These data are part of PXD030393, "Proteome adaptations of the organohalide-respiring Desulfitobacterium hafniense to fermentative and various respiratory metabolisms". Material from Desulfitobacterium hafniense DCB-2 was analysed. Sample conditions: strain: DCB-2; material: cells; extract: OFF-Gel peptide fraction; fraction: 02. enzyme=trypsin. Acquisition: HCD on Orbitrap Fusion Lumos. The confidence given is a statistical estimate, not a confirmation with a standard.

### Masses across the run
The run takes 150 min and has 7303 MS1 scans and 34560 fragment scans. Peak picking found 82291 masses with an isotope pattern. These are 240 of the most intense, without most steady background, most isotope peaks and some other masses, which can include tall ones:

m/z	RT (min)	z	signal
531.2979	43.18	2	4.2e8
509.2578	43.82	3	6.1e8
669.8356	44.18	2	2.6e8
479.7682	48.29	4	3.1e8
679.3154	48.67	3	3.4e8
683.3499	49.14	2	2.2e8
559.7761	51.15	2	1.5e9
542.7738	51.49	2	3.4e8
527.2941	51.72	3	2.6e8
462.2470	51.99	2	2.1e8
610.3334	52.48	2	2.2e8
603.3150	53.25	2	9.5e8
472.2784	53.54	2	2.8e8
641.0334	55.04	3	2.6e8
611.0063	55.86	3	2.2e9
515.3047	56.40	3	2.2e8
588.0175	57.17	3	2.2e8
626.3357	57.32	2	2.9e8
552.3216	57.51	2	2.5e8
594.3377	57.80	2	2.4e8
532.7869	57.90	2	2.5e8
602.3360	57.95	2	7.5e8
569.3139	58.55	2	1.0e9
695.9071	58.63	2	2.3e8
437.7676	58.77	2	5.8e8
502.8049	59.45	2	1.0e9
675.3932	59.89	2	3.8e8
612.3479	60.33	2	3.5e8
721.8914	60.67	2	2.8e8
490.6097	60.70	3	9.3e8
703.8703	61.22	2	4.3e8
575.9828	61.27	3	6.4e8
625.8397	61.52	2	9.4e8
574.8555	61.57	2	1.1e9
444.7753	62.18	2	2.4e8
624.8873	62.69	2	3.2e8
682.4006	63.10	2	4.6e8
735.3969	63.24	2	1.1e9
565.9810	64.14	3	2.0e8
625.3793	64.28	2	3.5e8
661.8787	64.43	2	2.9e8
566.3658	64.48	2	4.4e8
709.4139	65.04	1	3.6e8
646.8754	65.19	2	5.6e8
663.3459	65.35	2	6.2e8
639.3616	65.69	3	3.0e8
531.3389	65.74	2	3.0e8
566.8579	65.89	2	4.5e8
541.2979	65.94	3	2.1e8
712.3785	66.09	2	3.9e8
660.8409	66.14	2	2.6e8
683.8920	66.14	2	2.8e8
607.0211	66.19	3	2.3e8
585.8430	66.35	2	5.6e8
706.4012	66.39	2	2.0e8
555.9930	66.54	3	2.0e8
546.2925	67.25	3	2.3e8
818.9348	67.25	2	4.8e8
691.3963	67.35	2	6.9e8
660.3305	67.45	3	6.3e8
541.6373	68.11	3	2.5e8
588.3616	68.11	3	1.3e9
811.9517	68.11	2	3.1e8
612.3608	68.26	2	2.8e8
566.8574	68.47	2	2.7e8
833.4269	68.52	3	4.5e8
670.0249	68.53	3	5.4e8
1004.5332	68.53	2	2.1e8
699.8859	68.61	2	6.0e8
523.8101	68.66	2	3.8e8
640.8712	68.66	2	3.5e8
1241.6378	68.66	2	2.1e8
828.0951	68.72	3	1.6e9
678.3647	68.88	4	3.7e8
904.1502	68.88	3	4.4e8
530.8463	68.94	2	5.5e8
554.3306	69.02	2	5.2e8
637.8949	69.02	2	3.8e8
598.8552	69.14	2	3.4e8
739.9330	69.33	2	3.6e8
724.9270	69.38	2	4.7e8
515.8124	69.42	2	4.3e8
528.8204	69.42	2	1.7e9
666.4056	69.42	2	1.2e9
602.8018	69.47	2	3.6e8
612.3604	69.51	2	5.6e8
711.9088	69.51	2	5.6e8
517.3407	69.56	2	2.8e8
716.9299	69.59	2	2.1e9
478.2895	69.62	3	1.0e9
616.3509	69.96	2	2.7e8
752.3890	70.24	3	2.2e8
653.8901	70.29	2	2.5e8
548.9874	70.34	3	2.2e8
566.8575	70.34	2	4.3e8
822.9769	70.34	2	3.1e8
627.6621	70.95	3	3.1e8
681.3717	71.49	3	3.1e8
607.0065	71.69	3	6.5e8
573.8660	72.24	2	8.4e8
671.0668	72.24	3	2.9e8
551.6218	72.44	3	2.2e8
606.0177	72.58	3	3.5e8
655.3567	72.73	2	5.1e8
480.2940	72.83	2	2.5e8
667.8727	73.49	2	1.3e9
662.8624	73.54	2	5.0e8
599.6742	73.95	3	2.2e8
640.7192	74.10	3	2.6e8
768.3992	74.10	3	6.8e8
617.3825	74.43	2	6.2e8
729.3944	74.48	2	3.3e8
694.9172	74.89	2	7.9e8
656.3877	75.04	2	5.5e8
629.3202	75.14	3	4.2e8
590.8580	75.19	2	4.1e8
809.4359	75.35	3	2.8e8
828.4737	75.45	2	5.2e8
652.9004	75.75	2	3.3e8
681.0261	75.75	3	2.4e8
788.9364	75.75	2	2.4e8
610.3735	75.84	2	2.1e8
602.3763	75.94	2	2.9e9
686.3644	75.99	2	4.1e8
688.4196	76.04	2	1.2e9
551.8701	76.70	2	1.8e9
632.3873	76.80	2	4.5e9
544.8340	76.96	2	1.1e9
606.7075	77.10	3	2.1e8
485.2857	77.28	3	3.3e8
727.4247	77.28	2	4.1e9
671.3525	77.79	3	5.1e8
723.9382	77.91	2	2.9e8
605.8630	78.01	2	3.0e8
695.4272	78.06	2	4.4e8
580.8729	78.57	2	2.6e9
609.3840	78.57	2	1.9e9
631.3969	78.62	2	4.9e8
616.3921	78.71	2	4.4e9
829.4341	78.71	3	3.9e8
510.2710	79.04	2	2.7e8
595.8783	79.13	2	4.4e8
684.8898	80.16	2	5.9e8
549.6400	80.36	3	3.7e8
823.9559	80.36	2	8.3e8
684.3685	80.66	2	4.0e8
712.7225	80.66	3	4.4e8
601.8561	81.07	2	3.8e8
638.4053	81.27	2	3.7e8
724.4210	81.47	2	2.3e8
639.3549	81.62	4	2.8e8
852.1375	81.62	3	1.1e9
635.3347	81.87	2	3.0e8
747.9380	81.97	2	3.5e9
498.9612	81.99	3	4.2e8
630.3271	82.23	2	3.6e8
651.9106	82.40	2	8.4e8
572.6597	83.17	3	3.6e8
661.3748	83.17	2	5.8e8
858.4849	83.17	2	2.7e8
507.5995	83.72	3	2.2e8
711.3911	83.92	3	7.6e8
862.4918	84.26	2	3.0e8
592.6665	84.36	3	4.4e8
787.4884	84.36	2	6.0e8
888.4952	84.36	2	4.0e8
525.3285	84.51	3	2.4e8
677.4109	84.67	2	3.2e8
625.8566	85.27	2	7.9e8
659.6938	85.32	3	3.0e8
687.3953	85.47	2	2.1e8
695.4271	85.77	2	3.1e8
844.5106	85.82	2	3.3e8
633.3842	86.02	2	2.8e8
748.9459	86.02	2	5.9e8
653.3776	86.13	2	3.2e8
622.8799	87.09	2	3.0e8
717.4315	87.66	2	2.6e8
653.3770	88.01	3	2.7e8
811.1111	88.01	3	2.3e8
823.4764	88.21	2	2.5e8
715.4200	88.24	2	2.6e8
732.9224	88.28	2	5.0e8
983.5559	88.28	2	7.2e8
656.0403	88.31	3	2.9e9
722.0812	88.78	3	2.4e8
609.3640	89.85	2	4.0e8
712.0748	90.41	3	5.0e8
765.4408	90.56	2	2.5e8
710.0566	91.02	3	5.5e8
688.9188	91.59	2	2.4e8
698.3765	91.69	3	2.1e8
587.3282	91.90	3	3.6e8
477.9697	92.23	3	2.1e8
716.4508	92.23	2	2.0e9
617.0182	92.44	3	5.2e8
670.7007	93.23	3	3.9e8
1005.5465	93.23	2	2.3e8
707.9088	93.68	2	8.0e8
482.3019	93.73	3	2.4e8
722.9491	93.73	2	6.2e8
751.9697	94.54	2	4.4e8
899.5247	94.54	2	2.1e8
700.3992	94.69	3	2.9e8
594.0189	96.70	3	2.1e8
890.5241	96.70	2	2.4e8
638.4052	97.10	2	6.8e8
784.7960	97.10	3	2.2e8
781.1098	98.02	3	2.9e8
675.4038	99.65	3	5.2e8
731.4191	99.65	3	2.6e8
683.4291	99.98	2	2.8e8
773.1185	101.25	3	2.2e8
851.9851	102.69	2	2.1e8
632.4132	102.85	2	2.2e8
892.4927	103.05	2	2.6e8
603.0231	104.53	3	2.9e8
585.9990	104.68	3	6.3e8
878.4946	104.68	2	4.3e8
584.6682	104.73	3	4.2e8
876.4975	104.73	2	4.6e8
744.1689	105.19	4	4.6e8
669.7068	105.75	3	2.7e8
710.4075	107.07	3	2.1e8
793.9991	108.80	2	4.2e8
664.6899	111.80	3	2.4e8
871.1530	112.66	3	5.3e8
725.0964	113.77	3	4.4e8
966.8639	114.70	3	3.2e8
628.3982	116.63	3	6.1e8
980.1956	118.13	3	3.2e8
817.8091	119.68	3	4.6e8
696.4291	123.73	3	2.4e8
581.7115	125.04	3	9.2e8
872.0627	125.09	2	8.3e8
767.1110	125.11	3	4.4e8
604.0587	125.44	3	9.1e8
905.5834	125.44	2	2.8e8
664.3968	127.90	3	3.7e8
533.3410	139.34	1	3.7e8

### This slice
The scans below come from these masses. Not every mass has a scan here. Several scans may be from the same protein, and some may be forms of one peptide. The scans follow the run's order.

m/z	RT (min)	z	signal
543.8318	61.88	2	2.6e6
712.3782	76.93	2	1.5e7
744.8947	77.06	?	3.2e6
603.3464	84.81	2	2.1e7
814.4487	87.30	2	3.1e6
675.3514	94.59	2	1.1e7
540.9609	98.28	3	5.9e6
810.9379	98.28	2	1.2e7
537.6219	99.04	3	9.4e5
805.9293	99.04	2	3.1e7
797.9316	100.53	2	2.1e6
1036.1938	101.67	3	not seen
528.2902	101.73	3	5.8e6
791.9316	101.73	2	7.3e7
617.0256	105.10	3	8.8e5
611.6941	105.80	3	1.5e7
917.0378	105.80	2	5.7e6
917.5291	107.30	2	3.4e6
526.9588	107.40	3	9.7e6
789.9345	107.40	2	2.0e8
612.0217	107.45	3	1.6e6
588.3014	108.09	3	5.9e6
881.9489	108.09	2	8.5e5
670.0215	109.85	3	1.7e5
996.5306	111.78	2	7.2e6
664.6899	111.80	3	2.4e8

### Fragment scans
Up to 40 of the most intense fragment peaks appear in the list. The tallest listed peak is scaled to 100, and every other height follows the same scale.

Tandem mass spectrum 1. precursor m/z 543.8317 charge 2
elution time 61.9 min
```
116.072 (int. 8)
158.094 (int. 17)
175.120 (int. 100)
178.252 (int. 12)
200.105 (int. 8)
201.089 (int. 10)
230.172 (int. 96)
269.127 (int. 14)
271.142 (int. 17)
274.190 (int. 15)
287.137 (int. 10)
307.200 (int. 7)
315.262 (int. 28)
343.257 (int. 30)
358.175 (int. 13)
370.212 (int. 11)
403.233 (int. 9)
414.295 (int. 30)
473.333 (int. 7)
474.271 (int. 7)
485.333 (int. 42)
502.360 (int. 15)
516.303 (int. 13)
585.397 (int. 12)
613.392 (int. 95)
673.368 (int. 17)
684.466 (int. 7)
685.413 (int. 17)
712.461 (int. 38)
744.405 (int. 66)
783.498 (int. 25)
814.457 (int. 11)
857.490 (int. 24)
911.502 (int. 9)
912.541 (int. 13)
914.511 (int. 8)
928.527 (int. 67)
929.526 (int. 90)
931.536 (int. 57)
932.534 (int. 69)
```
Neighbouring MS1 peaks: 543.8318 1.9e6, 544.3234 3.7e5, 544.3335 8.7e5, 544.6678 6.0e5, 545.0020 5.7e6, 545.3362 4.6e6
Putative peptide: [TMT6plex]-IAAQVAER
ID confidence: confident
From: Rubrerythrin (Dhaf_2235, B8FSQ7)
Peak labels: {"y1": 175.120, "y4": 474.271, "y6": 673.368, "y7": 744.405, "b1": 343.257, "b2": 414.295, "b3": 485.333, "b4": 613.392, "b5": 712.461, "b6": 783.498, "b7": 912.541, "y1-NH3": 158.094, "y2-NH3": 287.137, "y3-NH3": 358.175, "a1": 315.262, "a4": 585.397, "a5": 684.466, "AQ internal": 200.105, "AE internal": 201.089, "AAQ internal": 271.142, "AAQV internal": 370.212, "tag ion": 230.172}

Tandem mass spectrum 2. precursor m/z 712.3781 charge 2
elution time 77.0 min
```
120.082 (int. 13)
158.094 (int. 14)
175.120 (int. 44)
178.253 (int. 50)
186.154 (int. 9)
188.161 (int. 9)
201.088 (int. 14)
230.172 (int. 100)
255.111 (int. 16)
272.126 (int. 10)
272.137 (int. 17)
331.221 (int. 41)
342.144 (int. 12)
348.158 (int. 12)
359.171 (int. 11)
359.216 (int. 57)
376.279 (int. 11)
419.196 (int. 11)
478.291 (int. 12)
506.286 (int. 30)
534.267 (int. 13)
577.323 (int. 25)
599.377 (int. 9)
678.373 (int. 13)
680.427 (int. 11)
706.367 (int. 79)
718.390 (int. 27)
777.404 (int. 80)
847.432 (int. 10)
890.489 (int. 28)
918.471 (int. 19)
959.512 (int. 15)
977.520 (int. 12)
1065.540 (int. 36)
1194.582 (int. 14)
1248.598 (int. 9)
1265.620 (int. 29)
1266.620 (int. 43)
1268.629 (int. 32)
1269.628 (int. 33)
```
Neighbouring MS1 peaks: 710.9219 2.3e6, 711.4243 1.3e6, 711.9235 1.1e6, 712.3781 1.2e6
Putative peptide: [TMT6plex]-Q[Deamidated]FAEALSASNR
ID confidence: confident
From: Rubrerythrin (Dhaf_2235, B8FSQ7)
Peak labels: {"y1": 175.120, "y5": 534.267, "y7": 718.390, "y8": 847.432, "y9": 918.471, "y10": 1065.540, "b1": 359.216, "b2": 506.286, "b3": 577.323, "b4": 706.367, "b5": 777.404, "b6": 890.489, "b7": 977.520, "y1-NH3": 158.094, "y2-NH3": 272.137, "y3-NH3": 359.171, "b7-H2O": 959.512, "a1": 331.221, "a2": 478.291, "a4": 678.373, "AE internal": 201.088, "AEA internal": 272.126, "FAE internal": 348.158, "FAEA internal": 419.196, "imm. F": 120.082, "tag ion": 230.172}

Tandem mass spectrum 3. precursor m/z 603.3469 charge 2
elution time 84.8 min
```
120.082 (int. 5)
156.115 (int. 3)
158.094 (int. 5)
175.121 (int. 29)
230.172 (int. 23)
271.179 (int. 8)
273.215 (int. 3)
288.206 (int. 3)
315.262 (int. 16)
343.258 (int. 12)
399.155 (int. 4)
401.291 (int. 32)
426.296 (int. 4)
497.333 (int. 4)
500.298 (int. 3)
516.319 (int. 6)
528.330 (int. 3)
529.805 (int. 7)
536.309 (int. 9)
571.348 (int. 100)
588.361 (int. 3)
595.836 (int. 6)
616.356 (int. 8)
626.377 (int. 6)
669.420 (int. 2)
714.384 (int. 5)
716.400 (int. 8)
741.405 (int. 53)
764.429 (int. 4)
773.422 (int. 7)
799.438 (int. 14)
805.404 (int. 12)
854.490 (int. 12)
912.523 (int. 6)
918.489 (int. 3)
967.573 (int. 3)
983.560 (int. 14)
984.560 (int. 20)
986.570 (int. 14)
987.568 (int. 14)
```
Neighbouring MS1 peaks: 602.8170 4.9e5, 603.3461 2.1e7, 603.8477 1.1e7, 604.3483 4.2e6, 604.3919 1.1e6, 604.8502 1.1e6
Putative peptide: [TMT6plex]-LM[Oxidation]AEDILR
ID confidence: confident
From: Rubrerythrin (Dhaf_2235, B8FSQ7)
Peak labels: {"y1": 175.121, "y2": 288.206, "y3": 401.291, "y4": 516.319, "y6": 716.400, "b1": 343.258, "b5": 805.404, "b6": 918.489, "y1-NH3": 158.094, "y2-NH3": 271.179, "y7-CH4SO": 799.438, "b2-CH4SO": 426.296, "b3-CH4SO": 497.333, "b4-CH4SO": 626.377, "b5-CH4SO": 741.405, "b6-CH4SO": 854.490, "b7-CH4SO": 967.573, "a1": 315.262, "p-CH4SO(2+)": 571.348, "tag ion": 230.172}

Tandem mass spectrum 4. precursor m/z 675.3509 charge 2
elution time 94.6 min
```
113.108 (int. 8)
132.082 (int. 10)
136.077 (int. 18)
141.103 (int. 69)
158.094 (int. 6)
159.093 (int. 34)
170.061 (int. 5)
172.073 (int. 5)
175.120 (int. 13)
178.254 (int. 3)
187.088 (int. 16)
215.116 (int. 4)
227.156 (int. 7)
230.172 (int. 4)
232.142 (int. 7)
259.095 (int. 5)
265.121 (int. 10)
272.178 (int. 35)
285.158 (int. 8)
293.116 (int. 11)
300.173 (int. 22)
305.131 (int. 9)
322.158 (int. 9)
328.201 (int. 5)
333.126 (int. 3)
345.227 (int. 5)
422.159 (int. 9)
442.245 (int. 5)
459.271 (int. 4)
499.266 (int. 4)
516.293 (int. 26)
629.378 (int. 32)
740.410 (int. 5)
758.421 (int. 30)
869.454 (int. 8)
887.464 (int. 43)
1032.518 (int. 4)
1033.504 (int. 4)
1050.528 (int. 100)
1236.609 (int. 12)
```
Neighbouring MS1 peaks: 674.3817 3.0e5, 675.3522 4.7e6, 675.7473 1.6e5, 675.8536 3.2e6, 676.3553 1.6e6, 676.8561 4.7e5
Putative peptide: IWYEELGNLGR
ID confidence: confident
From: Rubrerythrin (Dhaf_2235, B8FSQ7)
Peak labels: {"y1": 175.120, "y2": 232.142, "y3": 345.227, "y4": 459.271, "y5": 516.293, "y6": 629.378, "y7": 758.421, "y8": 887.464, "y9": 1050.528, "y10": 1236.609, "b2": 300.173, "y1-NH3": 158.094, "y2-NH3": 215.116, "y3-NH3": 328.201, "y4-NH3": 442.245, "y5-NH3": 499.266, "y7-H2O": 740.410, "y8-H2O": 869.454, "y9-H2O": 1032.518, "y9-NH3": 1033.504, "a2": 272.178, "GN internal": 172.073, "EE internal": 259.095, "YE-CO internal": 265.121, "LGN internal": 285.158, "YE internal": 293.116, "YEE internal": 422.159, "imm. Y": 136.077, "imm. W": 159.093}

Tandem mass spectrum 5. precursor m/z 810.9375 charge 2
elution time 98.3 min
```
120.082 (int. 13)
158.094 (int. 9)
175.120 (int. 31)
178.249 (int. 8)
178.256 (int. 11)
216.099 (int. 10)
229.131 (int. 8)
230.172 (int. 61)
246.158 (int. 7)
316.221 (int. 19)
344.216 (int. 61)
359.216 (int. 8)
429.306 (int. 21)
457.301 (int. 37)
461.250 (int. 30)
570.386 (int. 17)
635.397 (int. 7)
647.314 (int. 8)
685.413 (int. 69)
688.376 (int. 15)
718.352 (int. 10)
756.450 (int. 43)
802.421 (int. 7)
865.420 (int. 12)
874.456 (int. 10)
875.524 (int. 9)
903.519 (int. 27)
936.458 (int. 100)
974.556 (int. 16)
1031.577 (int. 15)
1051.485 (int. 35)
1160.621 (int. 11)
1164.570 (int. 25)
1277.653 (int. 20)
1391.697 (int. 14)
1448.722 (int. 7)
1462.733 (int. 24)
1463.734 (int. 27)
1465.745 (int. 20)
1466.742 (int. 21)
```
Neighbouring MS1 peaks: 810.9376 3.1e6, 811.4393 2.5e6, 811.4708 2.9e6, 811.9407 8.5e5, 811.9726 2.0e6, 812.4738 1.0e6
Putative peptide: [TMT6plex]-NLLDAFAGESQAR
ID confidence: confident
From: Rubrerythrin (Dhaf_2235, B8FSQ7)
Peak labels: {"y1": 175.120, "y2": 246.158, "y4": 461.250, "y6": 647.314, "y7": 718.352, "y8": 865.420, "y9": 936.458, "y10": 1051.485, "y11": 1164.570, "y12": 1277.653, "b1": 344.216, "b2": 457.301, "b3": 570.386, "b4": 685.413, "b5": 756.450, "b6": 903.519, "b7": 974.556, "b8": 1031.577, "b9": 1160.621, "y1-NH3": 158.094, "y2-NH3": 229.131, "a1": 316.221, "a2": 429.306, "a6": 875.524, "p-NH3(2+)": 802.421, "SQ internal": 216.099, "imm. F": 120.082, "tag ion": 230.172}

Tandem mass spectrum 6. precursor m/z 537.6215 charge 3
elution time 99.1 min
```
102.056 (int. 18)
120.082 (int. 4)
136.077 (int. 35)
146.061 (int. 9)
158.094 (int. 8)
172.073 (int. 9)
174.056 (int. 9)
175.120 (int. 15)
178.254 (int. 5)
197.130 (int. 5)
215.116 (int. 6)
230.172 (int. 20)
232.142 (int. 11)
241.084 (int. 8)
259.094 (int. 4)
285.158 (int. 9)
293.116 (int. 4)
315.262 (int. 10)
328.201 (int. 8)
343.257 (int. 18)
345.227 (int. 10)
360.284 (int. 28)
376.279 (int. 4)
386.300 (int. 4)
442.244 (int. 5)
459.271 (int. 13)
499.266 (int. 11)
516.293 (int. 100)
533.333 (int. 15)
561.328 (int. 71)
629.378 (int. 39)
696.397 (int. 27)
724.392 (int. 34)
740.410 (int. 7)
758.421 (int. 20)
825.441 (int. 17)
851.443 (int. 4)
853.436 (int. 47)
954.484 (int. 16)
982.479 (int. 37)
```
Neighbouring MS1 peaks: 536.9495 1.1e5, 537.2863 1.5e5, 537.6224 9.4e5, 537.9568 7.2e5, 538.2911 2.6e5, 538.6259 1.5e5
Relative to scan 4, the neutral mass is about 261.16 Da heavier. Shared peaks include that scan's y1, y2, y3, y4, y5, y6 and y7. Moved by the same mass: scan 4's b2 to 561.328.
Putative peptide: [TMT6plex]-IW[Dioxidation]YEELGNLGR
ID confidence: fairly confident
From: Rubrerythrin (Dhaf_2235, B8FSQ7)
Peak labels: {"y1": 175.120, "y2": 232.142, "y3": 345.227, "y4": 459.271, "y5": 516.293, "y6": 629.378, "y7": 758.421, "b1": 343.257, "b2": 561.328, "b3": 724.392, "b4": 853.436, "b5": 982.479, "y1-NH3": 158.094, "y2-NH3": 215.116, "y3-NH3": 328.201, "y4-NH3": 442.244, "y5-NH3": 499.266, "y7-H2O": 740.410, "a1": 315.262, "a2": 533.333, "a3": 696.397, "a4": 825.441, "a5": 954.484, "GN internal": 172.073, "EE-H2O internal": 241.084, "EE internal": 259.094, "LGN internal": 285.158, "YE internal": 293.116, "imm. E": 102.056, "imm. Y": 136.077, "tag ion": 230.172}

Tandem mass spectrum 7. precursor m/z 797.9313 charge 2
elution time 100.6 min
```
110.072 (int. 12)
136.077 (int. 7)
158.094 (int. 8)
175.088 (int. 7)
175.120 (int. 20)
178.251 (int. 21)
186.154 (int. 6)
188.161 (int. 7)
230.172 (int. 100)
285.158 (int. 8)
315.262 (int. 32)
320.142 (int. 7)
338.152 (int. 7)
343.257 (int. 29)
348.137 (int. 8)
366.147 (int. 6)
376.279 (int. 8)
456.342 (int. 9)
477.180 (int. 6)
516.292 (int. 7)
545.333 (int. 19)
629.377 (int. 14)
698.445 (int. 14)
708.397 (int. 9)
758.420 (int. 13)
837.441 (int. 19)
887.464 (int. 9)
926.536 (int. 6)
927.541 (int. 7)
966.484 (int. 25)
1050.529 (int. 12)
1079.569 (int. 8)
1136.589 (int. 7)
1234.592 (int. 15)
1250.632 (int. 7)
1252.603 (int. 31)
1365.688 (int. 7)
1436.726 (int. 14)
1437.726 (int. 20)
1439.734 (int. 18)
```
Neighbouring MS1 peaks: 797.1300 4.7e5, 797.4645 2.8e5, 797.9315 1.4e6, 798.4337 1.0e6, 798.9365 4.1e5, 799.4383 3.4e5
Compared with scan 4, this peptide measures about 245.16 Da heavier. Recurring here: that scan's y1, y5, y6, y7, y8 and y9. Shifted by that mass: that scan's b2 to 545.333.
Putative peptide: [TMT6plex]-IW[Oxidation]YEELGNLGR
ID confidence: fairly confident
From: Rubrerythrin (Dhaf_2235, B8FSQ7)
Peak labels: {"y1": 175.120, "y5": 516.292, "y6": 629.377, "y7": 758.420, "y8": 887.464, "y9": 1050.529, "y10": 1252.603, "b1": 343.257, "b2": 545.333, "b3": 708.397, "b4": 837.441, "b5": 966.484, "b6": 1079.569, "b7": 1136.589, "b8": 1250.632, "y1-NH3": 158.094, "y10-H2O": 1234.592, "a1": 315.262, "LGN internal": 285.158, "W[Oxidation]Y-CO internal": 338.152, "W[Oxidation]Y internal": 366.147, "imm. Y": 136.077, "tag ion": 230.172}

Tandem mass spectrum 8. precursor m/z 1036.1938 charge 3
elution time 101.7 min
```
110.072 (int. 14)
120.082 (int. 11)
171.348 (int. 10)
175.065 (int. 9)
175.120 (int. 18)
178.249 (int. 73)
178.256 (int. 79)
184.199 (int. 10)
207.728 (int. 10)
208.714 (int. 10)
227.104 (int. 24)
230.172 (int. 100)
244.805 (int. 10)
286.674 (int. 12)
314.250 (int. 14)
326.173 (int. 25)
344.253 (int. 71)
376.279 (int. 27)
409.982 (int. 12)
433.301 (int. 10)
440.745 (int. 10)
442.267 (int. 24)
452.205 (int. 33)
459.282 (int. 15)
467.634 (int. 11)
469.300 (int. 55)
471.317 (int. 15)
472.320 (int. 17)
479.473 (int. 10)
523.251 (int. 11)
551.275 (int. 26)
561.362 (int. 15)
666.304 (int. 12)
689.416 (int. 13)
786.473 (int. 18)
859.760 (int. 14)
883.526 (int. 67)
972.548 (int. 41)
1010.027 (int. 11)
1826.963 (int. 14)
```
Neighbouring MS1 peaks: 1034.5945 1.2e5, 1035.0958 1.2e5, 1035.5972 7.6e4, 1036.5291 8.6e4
Putative peptide: [TMT6plex]-AC[Trioxidation]VDAC[Carbamidomethyl]PSHAISFVPEVYPPQQGK[TMT6plex]
ID confidence: tentative
From: Rubrerythrin (Dhaf_2235, B8FSQ7), if the peptide is right
Peak labels: {"y1": 376.279, "y2": 433.301, "y3": 561.362, "y4": 689.416, "y5": 786.473, "y6": 883.526, "y6(2+)": 442.267, "b2": 452.205, "b3": 551.275, "b4": 666.304, "VPE internal": 326.173, "imm. H": 110.072, "imm. F": 120.082, "tag ion": 230.172}

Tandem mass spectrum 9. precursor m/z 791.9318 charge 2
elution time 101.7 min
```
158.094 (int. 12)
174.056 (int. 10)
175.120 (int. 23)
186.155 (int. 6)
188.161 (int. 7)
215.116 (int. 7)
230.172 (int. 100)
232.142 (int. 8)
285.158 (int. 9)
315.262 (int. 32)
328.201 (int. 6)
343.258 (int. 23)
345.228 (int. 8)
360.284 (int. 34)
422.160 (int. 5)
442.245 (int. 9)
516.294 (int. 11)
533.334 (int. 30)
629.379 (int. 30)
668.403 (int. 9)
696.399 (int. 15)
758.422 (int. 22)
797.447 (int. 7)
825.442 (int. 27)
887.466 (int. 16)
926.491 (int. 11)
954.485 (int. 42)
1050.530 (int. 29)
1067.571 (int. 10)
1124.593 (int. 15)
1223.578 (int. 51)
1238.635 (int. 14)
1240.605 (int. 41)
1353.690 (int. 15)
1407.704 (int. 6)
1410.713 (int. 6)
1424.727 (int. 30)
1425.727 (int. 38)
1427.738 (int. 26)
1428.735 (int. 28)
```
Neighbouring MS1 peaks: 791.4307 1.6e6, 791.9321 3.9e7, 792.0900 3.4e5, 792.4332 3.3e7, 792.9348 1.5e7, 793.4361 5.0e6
Against scan 4, the neutral mass is about 233.16 Da heavier. Shared peaks include that scan's y1, y2, y3, y5, y6, y7, y8 and y9. Shifted by that mass: that scan's b2 to 533.334.
Putative peptide: [TMT6plex]-IW[Trp->Kynurenin]YEELGNLGR
ID confidence: fairly confident
From: Rubrerythrin (Dhaf_2235, B8FSQ7)
Peak labels: {"y1": 175.120, "y2": 232.142, "y3": 345.228, "y5": 516.294, "y6": 629.379, "y7": 758.422, "y8": 887.466, "y9": 1050.530, "y10": 1240.605, "b1": 343.258, "b2": 533.334, "b3": 696.399, "b4": 825.442, "b5": 954.485, "b6": 1067.571, "b7": 1124.593, "b8": 1238.635, "y1-NH3": 158.094, "y2-NH3": 215.116, "y3-NH3": 328.201, "y4-NH3": 442.245, "y10-NH3": 1223.578, "a1": 315.262, "a3": 668.403, "a4": 797.447, "a5": 926.491, "LGN internal": 285.158, "YEE internal": 422.160, "tag ion": 230.172}

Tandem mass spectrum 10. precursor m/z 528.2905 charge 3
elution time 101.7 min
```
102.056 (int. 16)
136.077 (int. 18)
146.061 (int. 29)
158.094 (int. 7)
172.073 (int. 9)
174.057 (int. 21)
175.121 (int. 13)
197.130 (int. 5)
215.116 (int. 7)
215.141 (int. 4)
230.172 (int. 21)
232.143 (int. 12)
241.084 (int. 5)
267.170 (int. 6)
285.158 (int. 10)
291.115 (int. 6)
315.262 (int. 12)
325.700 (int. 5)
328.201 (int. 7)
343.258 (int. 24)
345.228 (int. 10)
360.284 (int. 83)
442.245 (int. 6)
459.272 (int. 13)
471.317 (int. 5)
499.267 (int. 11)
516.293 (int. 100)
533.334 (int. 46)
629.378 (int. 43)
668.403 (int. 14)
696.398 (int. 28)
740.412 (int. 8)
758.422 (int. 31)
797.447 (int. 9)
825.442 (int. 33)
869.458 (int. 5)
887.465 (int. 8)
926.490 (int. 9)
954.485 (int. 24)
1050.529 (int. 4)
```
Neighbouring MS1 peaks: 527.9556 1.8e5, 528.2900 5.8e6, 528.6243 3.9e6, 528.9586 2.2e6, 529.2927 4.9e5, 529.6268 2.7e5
The same neutral mass as scan 9, in a different charge state and at about the same time. Shared peaks include scan 9's y1, y2, y3, y5, y6, y7, y8 and y9.
Putative peptide: [TMT6plex]-IW[Trp->Kynurenin]YEELGNLGR
ID confidence: fairly confident
From: Rubrerythrin (Dhaf_2235, B8FSQ7)
Peak labels: {"y1": 175.121, "y2": 232.143, "y3": 345.228, "y4": 459.272, "y5": 516.293, "y6": 629.378, "y7": 758.422, "y8": 887.465, "y9": 1050.529, "b1": 343.258, "b2": 533.334, "b3": 696.398, "b4": 825.442, "b5": 954.485, "y1-NH3": 158.094, "y2-NH3": 215.116, "y3-NH3": 328.201, "y4-NH3": 442.245, "y5-NH3": 499.267, "y7-H2O": 740.412, "y8-H2O": 869.458, "a1": 315.262, "a3": 668.403, "a4": 797.447, "a5": 926.490, "GN internal": 172.073, "LGN internal": 285.158, "imm. E": 102.056, "imm. Y": 136.077, "tag ion": 230.172}

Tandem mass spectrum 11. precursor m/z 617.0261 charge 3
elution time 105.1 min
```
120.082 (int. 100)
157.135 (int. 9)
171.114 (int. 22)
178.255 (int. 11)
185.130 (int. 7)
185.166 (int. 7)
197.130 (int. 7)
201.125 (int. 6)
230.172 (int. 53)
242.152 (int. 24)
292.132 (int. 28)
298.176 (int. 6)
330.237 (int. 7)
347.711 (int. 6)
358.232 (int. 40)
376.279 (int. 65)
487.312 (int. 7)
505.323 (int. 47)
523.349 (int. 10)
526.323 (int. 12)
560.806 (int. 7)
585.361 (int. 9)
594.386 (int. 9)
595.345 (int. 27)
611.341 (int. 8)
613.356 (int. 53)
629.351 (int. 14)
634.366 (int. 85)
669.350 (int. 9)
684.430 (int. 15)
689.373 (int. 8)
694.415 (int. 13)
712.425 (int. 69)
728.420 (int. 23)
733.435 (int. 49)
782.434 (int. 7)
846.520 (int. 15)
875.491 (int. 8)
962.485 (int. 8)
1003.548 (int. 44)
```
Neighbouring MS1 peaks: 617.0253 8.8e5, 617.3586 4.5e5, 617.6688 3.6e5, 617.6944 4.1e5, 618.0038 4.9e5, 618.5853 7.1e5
Putative peptide: no reliable match

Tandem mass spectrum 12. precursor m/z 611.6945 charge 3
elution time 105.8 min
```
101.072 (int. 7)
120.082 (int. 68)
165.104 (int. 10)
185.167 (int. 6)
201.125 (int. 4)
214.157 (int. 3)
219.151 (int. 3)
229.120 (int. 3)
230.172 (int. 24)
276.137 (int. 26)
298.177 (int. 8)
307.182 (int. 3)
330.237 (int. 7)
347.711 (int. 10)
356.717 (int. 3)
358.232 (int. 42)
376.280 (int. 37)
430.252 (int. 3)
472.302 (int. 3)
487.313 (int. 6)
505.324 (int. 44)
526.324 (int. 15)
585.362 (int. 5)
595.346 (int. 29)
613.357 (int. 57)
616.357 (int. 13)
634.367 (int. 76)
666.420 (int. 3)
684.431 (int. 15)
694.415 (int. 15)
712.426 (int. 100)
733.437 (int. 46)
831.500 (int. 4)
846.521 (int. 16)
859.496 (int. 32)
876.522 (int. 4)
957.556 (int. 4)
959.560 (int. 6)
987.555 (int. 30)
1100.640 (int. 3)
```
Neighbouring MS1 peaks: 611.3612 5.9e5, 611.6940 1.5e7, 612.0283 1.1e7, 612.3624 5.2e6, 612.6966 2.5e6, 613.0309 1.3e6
Putative peptide: [TMT6plex]-QPASVFQLVEEK[TMT6plex]
ID confidence: confident
From: Rubrerythrin (Dhaf_2235, B8FSQ7)
Peak labels: {"y1": 376.280, "y2": 505.324, "y3": 634.367, "y4": 733.437, "y5": 846.521, "b1": 358.232, "b3": 526.324, "b4": 613.357, "b5": 712.426, "b6": 859.496, "b7": 987.555, "b8": 1100.640, "y2-H2O": 487.313, "y3-H2O": 616.357, "y6-NH3": 957.556, "b4-H2O": 595.346, "b5-H2O": 694.415, "a1": 330.237, "a4": 585.362, "a5": 684.431, "a6": 831.500, "a7": 959.560, "VE-CO internal": 201.125, "VE internal": 229.120, "FQ internal": 276.137, "imm. Q": 101.072, "imm. F": 120.082, "tag ion": 230.172}

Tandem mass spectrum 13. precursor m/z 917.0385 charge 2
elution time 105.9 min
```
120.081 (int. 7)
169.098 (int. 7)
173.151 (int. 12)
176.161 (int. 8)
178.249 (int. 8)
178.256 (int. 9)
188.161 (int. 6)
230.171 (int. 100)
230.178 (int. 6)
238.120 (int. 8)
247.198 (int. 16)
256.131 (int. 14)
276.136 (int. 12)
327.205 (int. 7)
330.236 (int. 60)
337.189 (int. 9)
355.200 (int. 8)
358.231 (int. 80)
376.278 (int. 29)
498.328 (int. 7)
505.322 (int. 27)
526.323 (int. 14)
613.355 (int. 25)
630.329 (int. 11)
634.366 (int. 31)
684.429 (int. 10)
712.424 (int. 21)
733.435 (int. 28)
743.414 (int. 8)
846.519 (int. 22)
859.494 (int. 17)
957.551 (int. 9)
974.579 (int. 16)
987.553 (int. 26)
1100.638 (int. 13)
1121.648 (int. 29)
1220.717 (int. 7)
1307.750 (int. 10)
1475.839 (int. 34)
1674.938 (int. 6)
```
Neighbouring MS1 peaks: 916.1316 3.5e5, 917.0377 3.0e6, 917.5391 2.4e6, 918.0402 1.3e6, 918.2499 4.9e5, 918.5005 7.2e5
The same neutral mass as scan 12, in a different charge state and at about the same time. Recurring here: scan 12's b6, b7, b8, y1, y2, y3, y4 and y5.
Putative peptide: [TMT6plex]-QPASVFQLVEEK[TMT6plex]
ID confidence: confident
From: Rubrerythrin (Dhaf_2235, B8FSQ7)
Peak labels: {"y1": 376.278, "y2": 505.322, "y3": 634.366, "y4": 733.435, "y5": 846.519, "y6": 974.579, "y7": 1121.648, "y8": 1220.717, "y9": 1307.750, "y11": 1475.839, "b1": 358.231, "b3": 526.323, "b4": 613.355, "b5": 712.424, "b6": 859.494, "b7": 987.553, "b8": 1100.638, "y6-NH3": 957.551, "a1": 330.236, "a3": 498.328, "a5": 684.429, "PA internal": 169.098, "PAS-H2O internal": 238.120, "PAS internal": 256.131, "FQ internal": 276.136, "PASV internal": 355.200, "PASVFQ internal": 630.329, "imm. F": 120.081, "tag ion": 230.171}

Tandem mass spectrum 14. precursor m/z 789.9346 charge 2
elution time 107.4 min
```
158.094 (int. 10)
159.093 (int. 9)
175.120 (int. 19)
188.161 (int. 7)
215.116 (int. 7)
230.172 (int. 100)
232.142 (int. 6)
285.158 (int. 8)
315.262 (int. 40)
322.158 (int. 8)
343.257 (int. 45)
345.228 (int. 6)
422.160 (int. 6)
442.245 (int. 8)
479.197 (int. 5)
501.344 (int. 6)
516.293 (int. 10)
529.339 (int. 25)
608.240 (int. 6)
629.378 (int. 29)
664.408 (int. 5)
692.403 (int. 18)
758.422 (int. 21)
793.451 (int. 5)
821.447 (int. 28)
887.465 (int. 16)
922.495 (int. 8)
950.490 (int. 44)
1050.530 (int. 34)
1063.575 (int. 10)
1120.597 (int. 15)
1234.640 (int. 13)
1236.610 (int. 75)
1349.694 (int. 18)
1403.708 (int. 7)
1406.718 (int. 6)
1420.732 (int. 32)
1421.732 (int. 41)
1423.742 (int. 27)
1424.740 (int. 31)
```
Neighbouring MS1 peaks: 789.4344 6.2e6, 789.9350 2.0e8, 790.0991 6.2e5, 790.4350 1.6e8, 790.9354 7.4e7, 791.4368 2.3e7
Relative to scan 4, this peptide measures about 229.17 Da heavier. Recurring here: that scan's y2, y3, y5, y6, y7, y8, y9 and y10. Moved by the same mass: scan 4's b2 to 529.339.
Putative peptide: [TMT6plex]-IWYEELGNLGR
ID confidence: confident
From: Rubrerythrin (Dhaf_2235, B8FSQ7)
Peak labels: {"y1": 175.120, "y2": 232.142, "y3": 345.228, "y5": 516.293, "y6": 629.378, "y7": 758.422, "y8": 887.465, "y9": 1050.530, "y10": 1236.610, "b1": 343.257, "b2": 529.339, "b3": 692.403, "b4": 821.447, "b5": 950.490, "b6": 1063.575, "b7": 1120.597, "b8": 1234.640, "y1-NH3": 158.094, "y2-NH3": 215.116, "y4-NH3": 442.245, "a1": 315.262, "a2": 501.344, "a3": 664.408, "a4": 793.451, "a5": 922.495, "LGN internal": 285.158, "YEE internal": 422.160, "WYE internal": 479.197, "WYEE internal": 608.240, "imm. W": 159.093, "tag ion": 230.172}

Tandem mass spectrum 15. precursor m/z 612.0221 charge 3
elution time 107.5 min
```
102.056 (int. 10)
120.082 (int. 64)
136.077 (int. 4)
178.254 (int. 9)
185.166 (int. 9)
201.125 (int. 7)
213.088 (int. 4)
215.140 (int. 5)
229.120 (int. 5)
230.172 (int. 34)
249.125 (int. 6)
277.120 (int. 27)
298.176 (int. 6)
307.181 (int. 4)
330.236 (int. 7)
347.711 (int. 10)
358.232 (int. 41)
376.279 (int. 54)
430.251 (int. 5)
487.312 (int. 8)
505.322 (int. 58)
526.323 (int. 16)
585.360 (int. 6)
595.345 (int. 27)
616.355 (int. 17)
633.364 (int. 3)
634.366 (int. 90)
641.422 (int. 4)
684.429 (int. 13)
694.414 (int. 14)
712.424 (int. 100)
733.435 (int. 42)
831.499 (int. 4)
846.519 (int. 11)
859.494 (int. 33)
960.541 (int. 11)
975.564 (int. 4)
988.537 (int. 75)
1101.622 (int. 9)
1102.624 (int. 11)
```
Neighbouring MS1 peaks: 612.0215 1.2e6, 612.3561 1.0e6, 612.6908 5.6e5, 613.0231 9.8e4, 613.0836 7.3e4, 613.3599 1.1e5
Against scan 13, the neutral mass is about 0.98 Da heavier. Shared peaks include that scan's b3, b5, b6, y1, y2, y3, y4 and y5. Shifted by that mass: that scan's b7 to 988.537, b8 to 1101.622, y6 to 975.564.
Putative peptide: [TMT6plex]-QPASVFQ[Deamidated]LVEEK[TMT6plex]
ID confidence: confident
From: Rubrerythrin (Dhaf_2235, B8FSQ7)
Peak labels: {"y1": 376.279, "y2": 505.322, "y3": 634.366, "y4": 733.435, "y5": 846.519, "y6": 975.564, "b1": 358.232, "b3": 526.323, "b5": 712.424, "b6": 859.494, "b7": 988.537, "b8": 1101.622, "y2-H2O": 487.312, "y3-H2O": 616.355, "b4-H2O": 595.345, "b5-H2O": 694.414, "a1": 330.236, "a5": 684.429, "a6": 831.499, "a7": 960.541, "VE-CO internal": 201.125, "VE internal": 229.120, "FQ[Deamidated]-CO internal": 249.125, "FQ[Deamidated] internal": 277.120, "imm. E": 102.056, "imm. F": 120.082, "tag ion": 230.172, "b8 13C": 1102.624}

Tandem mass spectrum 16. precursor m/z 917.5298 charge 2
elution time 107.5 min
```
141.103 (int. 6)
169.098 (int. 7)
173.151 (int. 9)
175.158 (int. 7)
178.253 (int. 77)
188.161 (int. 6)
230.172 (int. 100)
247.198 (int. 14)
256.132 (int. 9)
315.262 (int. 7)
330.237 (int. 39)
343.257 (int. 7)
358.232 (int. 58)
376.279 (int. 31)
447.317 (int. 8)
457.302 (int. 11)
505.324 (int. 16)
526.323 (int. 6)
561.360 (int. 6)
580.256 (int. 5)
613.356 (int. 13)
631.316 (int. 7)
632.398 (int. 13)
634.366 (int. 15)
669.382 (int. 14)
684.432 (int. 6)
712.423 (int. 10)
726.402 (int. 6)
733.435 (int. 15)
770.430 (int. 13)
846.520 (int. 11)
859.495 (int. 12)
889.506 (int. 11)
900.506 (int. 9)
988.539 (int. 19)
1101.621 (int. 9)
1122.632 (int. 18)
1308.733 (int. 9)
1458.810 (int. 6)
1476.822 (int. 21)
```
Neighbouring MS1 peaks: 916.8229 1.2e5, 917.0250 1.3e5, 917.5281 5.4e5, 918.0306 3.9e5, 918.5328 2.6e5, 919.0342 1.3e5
Same neutral mass as scan 15, at another charge and at about the same time. The peaks in common include that scan's b6, b7, b8, y1, y2, y3, y4 and y5.
Putative peptide: [TMT6plex]-QPASVFQ[Deamidated]LVEEK[TMT6plex]
ID confidence: confident
From: Rubrerythrin (Dhaf_2235, B8FSQ7)
Peak labels: {"y1": 376.279, "y2": 505.324, "y3": 634.366, "y4": 733.435, "y5": 846.520, "y7": 1122.632, "y9": 1308.733, "y11": 1476.822, "b1": 358.232, "b3": 526.323, "b4": 613.356, "b5": 712.423, "b6": 859.495, "b7": 988.539, "b8": 1101.621, "y11-H2O": 1458.810, "a1": 330.237, "a5": 684.432, "PA-CO internal": 141.103, "PA internal": 169.098, "PAS internal": 256.132, "PASVFQ[Deamidated] internal": 631.316, "tag ion": 230.172}

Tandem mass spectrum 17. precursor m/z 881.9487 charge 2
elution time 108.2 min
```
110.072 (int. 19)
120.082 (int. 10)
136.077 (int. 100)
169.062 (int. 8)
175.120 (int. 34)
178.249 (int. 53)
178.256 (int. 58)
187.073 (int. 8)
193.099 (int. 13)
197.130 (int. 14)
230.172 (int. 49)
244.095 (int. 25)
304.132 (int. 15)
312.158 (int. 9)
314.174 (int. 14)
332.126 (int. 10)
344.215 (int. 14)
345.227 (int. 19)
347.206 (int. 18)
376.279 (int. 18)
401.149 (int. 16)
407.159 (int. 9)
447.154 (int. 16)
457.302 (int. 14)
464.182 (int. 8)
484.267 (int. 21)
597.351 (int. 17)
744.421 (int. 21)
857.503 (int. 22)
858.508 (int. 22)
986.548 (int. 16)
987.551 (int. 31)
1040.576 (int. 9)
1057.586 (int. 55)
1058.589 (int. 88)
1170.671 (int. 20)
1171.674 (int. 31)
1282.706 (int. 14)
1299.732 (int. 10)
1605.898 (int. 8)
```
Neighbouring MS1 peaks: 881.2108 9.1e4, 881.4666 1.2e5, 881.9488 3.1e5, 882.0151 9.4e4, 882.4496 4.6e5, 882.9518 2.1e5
Putative peptide: EGYDQIAELFLHTAR
ID confidence: confident
From: Rubrerythrin (Dhaf_2235, B8FSQ7)
Peak labels: {"y1": 175.120, "y3": 347.206, "y4": 484.267, "y5": 597.351, "y6": 744.421, "y7": 857.503, "y8": 986.548, "y9": 1057.586, "y10": 1170.671, "b2": 187.073, "b2-H2O": 169.062, "b3-H2O": 332.126, "b4-H2O": 447.154, "DQ internal": 244.095, "IAE internal": 314.174, "YDQ internal": 407.159, "GYDQ internal": 464.182, "imm. H": 110.072, "imm. F": 120.082, "imm. Y": 136.077, "y7 13C": 858.508}

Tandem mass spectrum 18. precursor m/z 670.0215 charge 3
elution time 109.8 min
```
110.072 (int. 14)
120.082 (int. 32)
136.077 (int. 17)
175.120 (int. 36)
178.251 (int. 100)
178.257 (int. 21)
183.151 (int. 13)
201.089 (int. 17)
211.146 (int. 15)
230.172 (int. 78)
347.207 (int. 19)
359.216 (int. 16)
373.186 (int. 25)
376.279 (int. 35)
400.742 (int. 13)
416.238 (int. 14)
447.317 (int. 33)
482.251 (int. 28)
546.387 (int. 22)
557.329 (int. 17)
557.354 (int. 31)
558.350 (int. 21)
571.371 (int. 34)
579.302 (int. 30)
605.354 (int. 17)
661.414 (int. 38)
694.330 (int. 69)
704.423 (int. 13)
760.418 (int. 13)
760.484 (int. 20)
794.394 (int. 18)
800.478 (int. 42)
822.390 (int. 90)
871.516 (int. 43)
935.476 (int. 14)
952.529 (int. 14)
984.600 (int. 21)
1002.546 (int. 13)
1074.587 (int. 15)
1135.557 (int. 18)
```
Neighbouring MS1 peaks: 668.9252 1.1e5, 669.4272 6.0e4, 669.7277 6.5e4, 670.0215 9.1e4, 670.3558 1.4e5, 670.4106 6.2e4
Putative peptide: [TMT6plex]-EGYDQIAELFLH[Oxidation]TAR
ID confidence: leaning
From: Rubrerythrin (Dhaf_2235, B8FSQ7), if the peptide is right
Peak labels: {"y1": 175.120, "y3": 347.207, "y6": 760.418, "y8": 1002.546, "b1": 359.216, "b2": 416.238, "b3": 579.302, "b4": 694.330, "b5": 822.390, "b6": 935.476, "b8": 1135.557, "y4-H2O": 482.251, "a5": 794.394, "imm. H": 110.072, "imm. F": 120.082, "imm. Y": 136.077, "tag ion": 230.172}

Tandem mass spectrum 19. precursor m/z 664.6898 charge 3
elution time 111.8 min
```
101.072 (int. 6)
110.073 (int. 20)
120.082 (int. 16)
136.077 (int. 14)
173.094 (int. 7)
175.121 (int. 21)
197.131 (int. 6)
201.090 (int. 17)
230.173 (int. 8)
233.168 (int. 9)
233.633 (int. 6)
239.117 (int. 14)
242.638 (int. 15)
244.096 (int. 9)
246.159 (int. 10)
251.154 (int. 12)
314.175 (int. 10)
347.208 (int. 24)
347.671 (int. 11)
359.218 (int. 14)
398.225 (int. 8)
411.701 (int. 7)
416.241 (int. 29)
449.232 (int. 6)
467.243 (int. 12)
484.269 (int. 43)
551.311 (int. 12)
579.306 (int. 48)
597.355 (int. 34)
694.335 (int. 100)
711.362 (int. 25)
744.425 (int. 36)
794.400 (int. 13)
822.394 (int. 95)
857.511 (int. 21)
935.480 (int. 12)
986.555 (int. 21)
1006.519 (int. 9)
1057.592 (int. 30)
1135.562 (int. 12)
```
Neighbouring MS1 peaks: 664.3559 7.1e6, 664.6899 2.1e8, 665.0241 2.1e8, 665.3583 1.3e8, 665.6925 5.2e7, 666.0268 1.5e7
Compared with scan 17, this peptide measures about 229.16 Da heavier. The peaks in common include that scan's y1, y3, y4, y5, y6, y7, y8 and y9. Moved by the same mass: that scan's b2 to 416.241.
Putative peptide: [TMT6plex]-EGYDQIAELFLHTAR
ID confidence: confident
From: Rubrerythrin (Dhaf_2235, B8FSQ7)
Peak labels: {"y1": 175.121, "y2": 246.159, "y3": 347.208, "y4": 484.269, "y4(2+)": 242.638, "y5": 597.355, "y6": 744.425, "y7": 857.511, "y8": 986.555, "y9": 1057.592, "b1": 359.218, "b2": 416.241, "b3": 579.306, "b4": 694.335, "b5": 822.394, "b6": 935.480, "b7": 1006.519, "b8": 1135.562, "y4-NH3": 467.243, "y4-H2O(2+)": 233.633, "b2-H2O": 398.225, "a3": 551.311, "a5": 794.400, "TA internal": 173.094, "AE internal": 201.090, "HT internal": 239.117, "DQ internal": 244.096, "LH internal": 251.154, "IAE internal": 314.175, "imm. Q": 101.072, "imm. H": 110.073, "imm. F": 120.082, "imm. Y": 136.077, "tag ion": 230.173}

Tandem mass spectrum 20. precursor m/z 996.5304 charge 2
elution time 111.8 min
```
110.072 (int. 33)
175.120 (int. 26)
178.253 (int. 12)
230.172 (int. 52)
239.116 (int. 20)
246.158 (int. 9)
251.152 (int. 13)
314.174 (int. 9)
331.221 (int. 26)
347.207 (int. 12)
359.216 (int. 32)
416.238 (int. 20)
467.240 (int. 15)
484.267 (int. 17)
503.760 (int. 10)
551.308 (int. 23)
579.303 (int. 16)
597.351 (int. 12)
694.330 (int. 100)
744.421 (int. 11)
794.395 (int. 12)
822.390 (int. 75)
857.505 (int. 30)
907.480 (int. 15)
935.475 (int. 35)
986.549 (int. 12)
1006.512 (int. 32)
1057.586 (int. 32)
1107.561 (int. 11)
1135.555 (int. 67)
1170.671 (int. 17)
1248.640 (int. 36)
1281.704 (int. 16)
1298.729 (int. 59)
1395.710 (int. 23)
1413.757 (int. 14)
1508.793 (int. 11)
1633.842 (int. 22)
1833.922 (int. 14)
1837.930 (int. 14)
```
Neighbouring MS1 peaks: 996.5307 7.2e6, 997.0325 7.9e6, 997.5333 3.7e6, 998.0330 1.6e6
Same neutral mass as scan 19, at another charge and at about the same time. Recurring here: scan 19's y2, y3, y4, y5, y6, y7, y8 and y9.
Putative peptide: [TMT6plex]-EGYDQIAELFLHTAR
ID confidence: confident
From: Rubrerythrin (Dhaf_2235, B8FSQ7)
Peak labels: {"y1": 175.120, "y2": 246.158, "y3": 347.207, "y4": 484.267, "y5": 597.351, "y6": 744.421, "y7": 857.505, "y8": 986.549, "y9": 1057.586, "y10": 1170.671, "y11": 1298.729, "y12": 1413.757, "y14": 1633.842, "b1": 359.216, "b2": 416.238, "b3": 579.303, "b4": 694.330, "b5": 822.390, "b6": 935.475, "b7": 1006.512, "b8": 1135.555, "b9": 1248.640, "b10": 1395.710, "b11": 1508.793, "y4-NH3": 467.240, "y11-NH3": 1281.704, "a1": 331.221, "a3": 551.308, "a5": 794.395, "a6": 907.480, "a8": 1107.561, "HT internal": 239.116, "LH internal": 251.152, "IAE internal": 314.174, "imm. H": 110.072, "tag ion": 230.172}

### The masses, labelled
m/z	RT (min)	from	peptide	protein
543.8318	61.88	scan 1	[TMT6plex]-IAAQVAER	Rubrerythrin (B8FSQ7)
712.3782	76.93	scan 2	[TMT6plex]-Q[Deamidated]FAEALSASNR	Rubrerythrin (B8FSQ7)
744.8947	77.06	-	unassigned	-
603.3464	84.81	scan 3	[TMT6plex]-LM[Oxidation]AEDILR	Rubrerythrin (B8FSQ7)
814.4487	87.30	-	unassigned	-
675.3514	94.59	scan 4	IWYEELGNLGR	Rubrerythrin (B8FSQ7)
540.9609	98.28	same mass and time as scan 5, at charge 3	[TMT6plex]-NLLDAFAGESQAR	Rubrerythrin (B8FSQ7)
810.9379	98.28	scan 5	[TMT6plex]-NLLDAFAGESQAR	Rubrerythrin (B8FSQ7)
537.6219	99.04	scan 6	[TMT6plex]-IW[Dioxidation]YEELGNLGR	Rubrerythrin (B8FSQ7)
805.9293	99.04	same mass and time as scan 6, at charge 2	[TMT6plex]-IW[Dioxidation]YEELGNLGR	Rubrerythrin (B8FSQ7)
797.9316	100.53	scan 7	[TMT6plex]-IW[Oxidation]YEELGNLGR	Rubrerythrin (B8FSQ7)
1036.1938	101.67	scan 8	[TMT6plex]-AC[Trioxidation]VDAC[Carbamidomethyl]PSHAISFVPEVYPPQQGK[TMT6plex] (only a guess)	Rubrerythrin (B8FSQ7), if the peptide is right
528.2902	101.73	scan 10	[TMT6plex]-IW[Trp->Kynurenin]YEELGNLGR	Rubrerythrin (B8FSQ7)
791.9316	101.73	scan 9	[TMT6plex]-IW[Trp->Kynurenin]YEELGNLGR	Rubrerythrin (B8FSQ7)
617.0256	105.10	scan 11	unassigned	-
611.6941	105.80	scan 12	[TMT6plex]-QPASVFQLVEEK[TMT6plex]	Rubrerythrin (B8FSQ7)
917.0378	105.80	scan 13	[TMT6plex]-QPASVFQLVEEK[TMT6plex]	Rubrerythrin (B8FSQ7)
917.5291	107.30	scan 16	[TMT6plex]-QPASVFQ[Deamidated]LVEEK[TMT6plex]	Rubrerythrin (B8FSQ7)
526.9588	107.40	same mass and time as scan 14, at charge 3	[TMT6plex]-IWYEELGNLGR	Rubrerythrin (B8FSQ7)
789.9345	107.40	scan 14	[TMT6plex]-IWYEELGNLGR	Rubrerythrin (B8FSQ7)
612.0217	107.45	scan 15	[TMT6plex]-QPASVFQ[Deamidated]LVEEK[TMT6plex]	Rubrerythrin (B8FSQ7)
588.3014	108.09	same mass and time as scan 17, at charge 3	EGYDQIAELFLHTAR	Rubrerythrin (B8FSQ7)
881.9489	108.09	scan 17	EGYDQIAELFLHTAR	Rubrerythrin (B8FSQ7)
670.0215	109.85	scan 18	[TMT6plex]-EGYDQIAELFLH[Oxidation]TAR (uncertain)	Rubrerythrin (B8FSQ7), if the peptide is right
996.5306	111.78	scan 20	[TMT6plex]-EGYDQIAELFLHTAR	Rubrerythrin (B8FSQ7)
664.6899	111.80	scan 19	[TMT6plex]-EGYDQIAELFLHTAR	Rubrerythrin (B8FSQ7)

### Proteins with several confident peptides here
- Scans 1, 2, 3, 4, 5, 6, 7, 9, 10, 12, 13, 14, 15, 16, 17, 19 and 20: 7 peptides of Rubrerythrin (Dhaf_2235, B8FSQ7). These scans cover residues 87-94, 102-120, 200-211, 226-238, 251-265 and 273-283 of its 392 residues. Scans 8 and 18 may belong here too.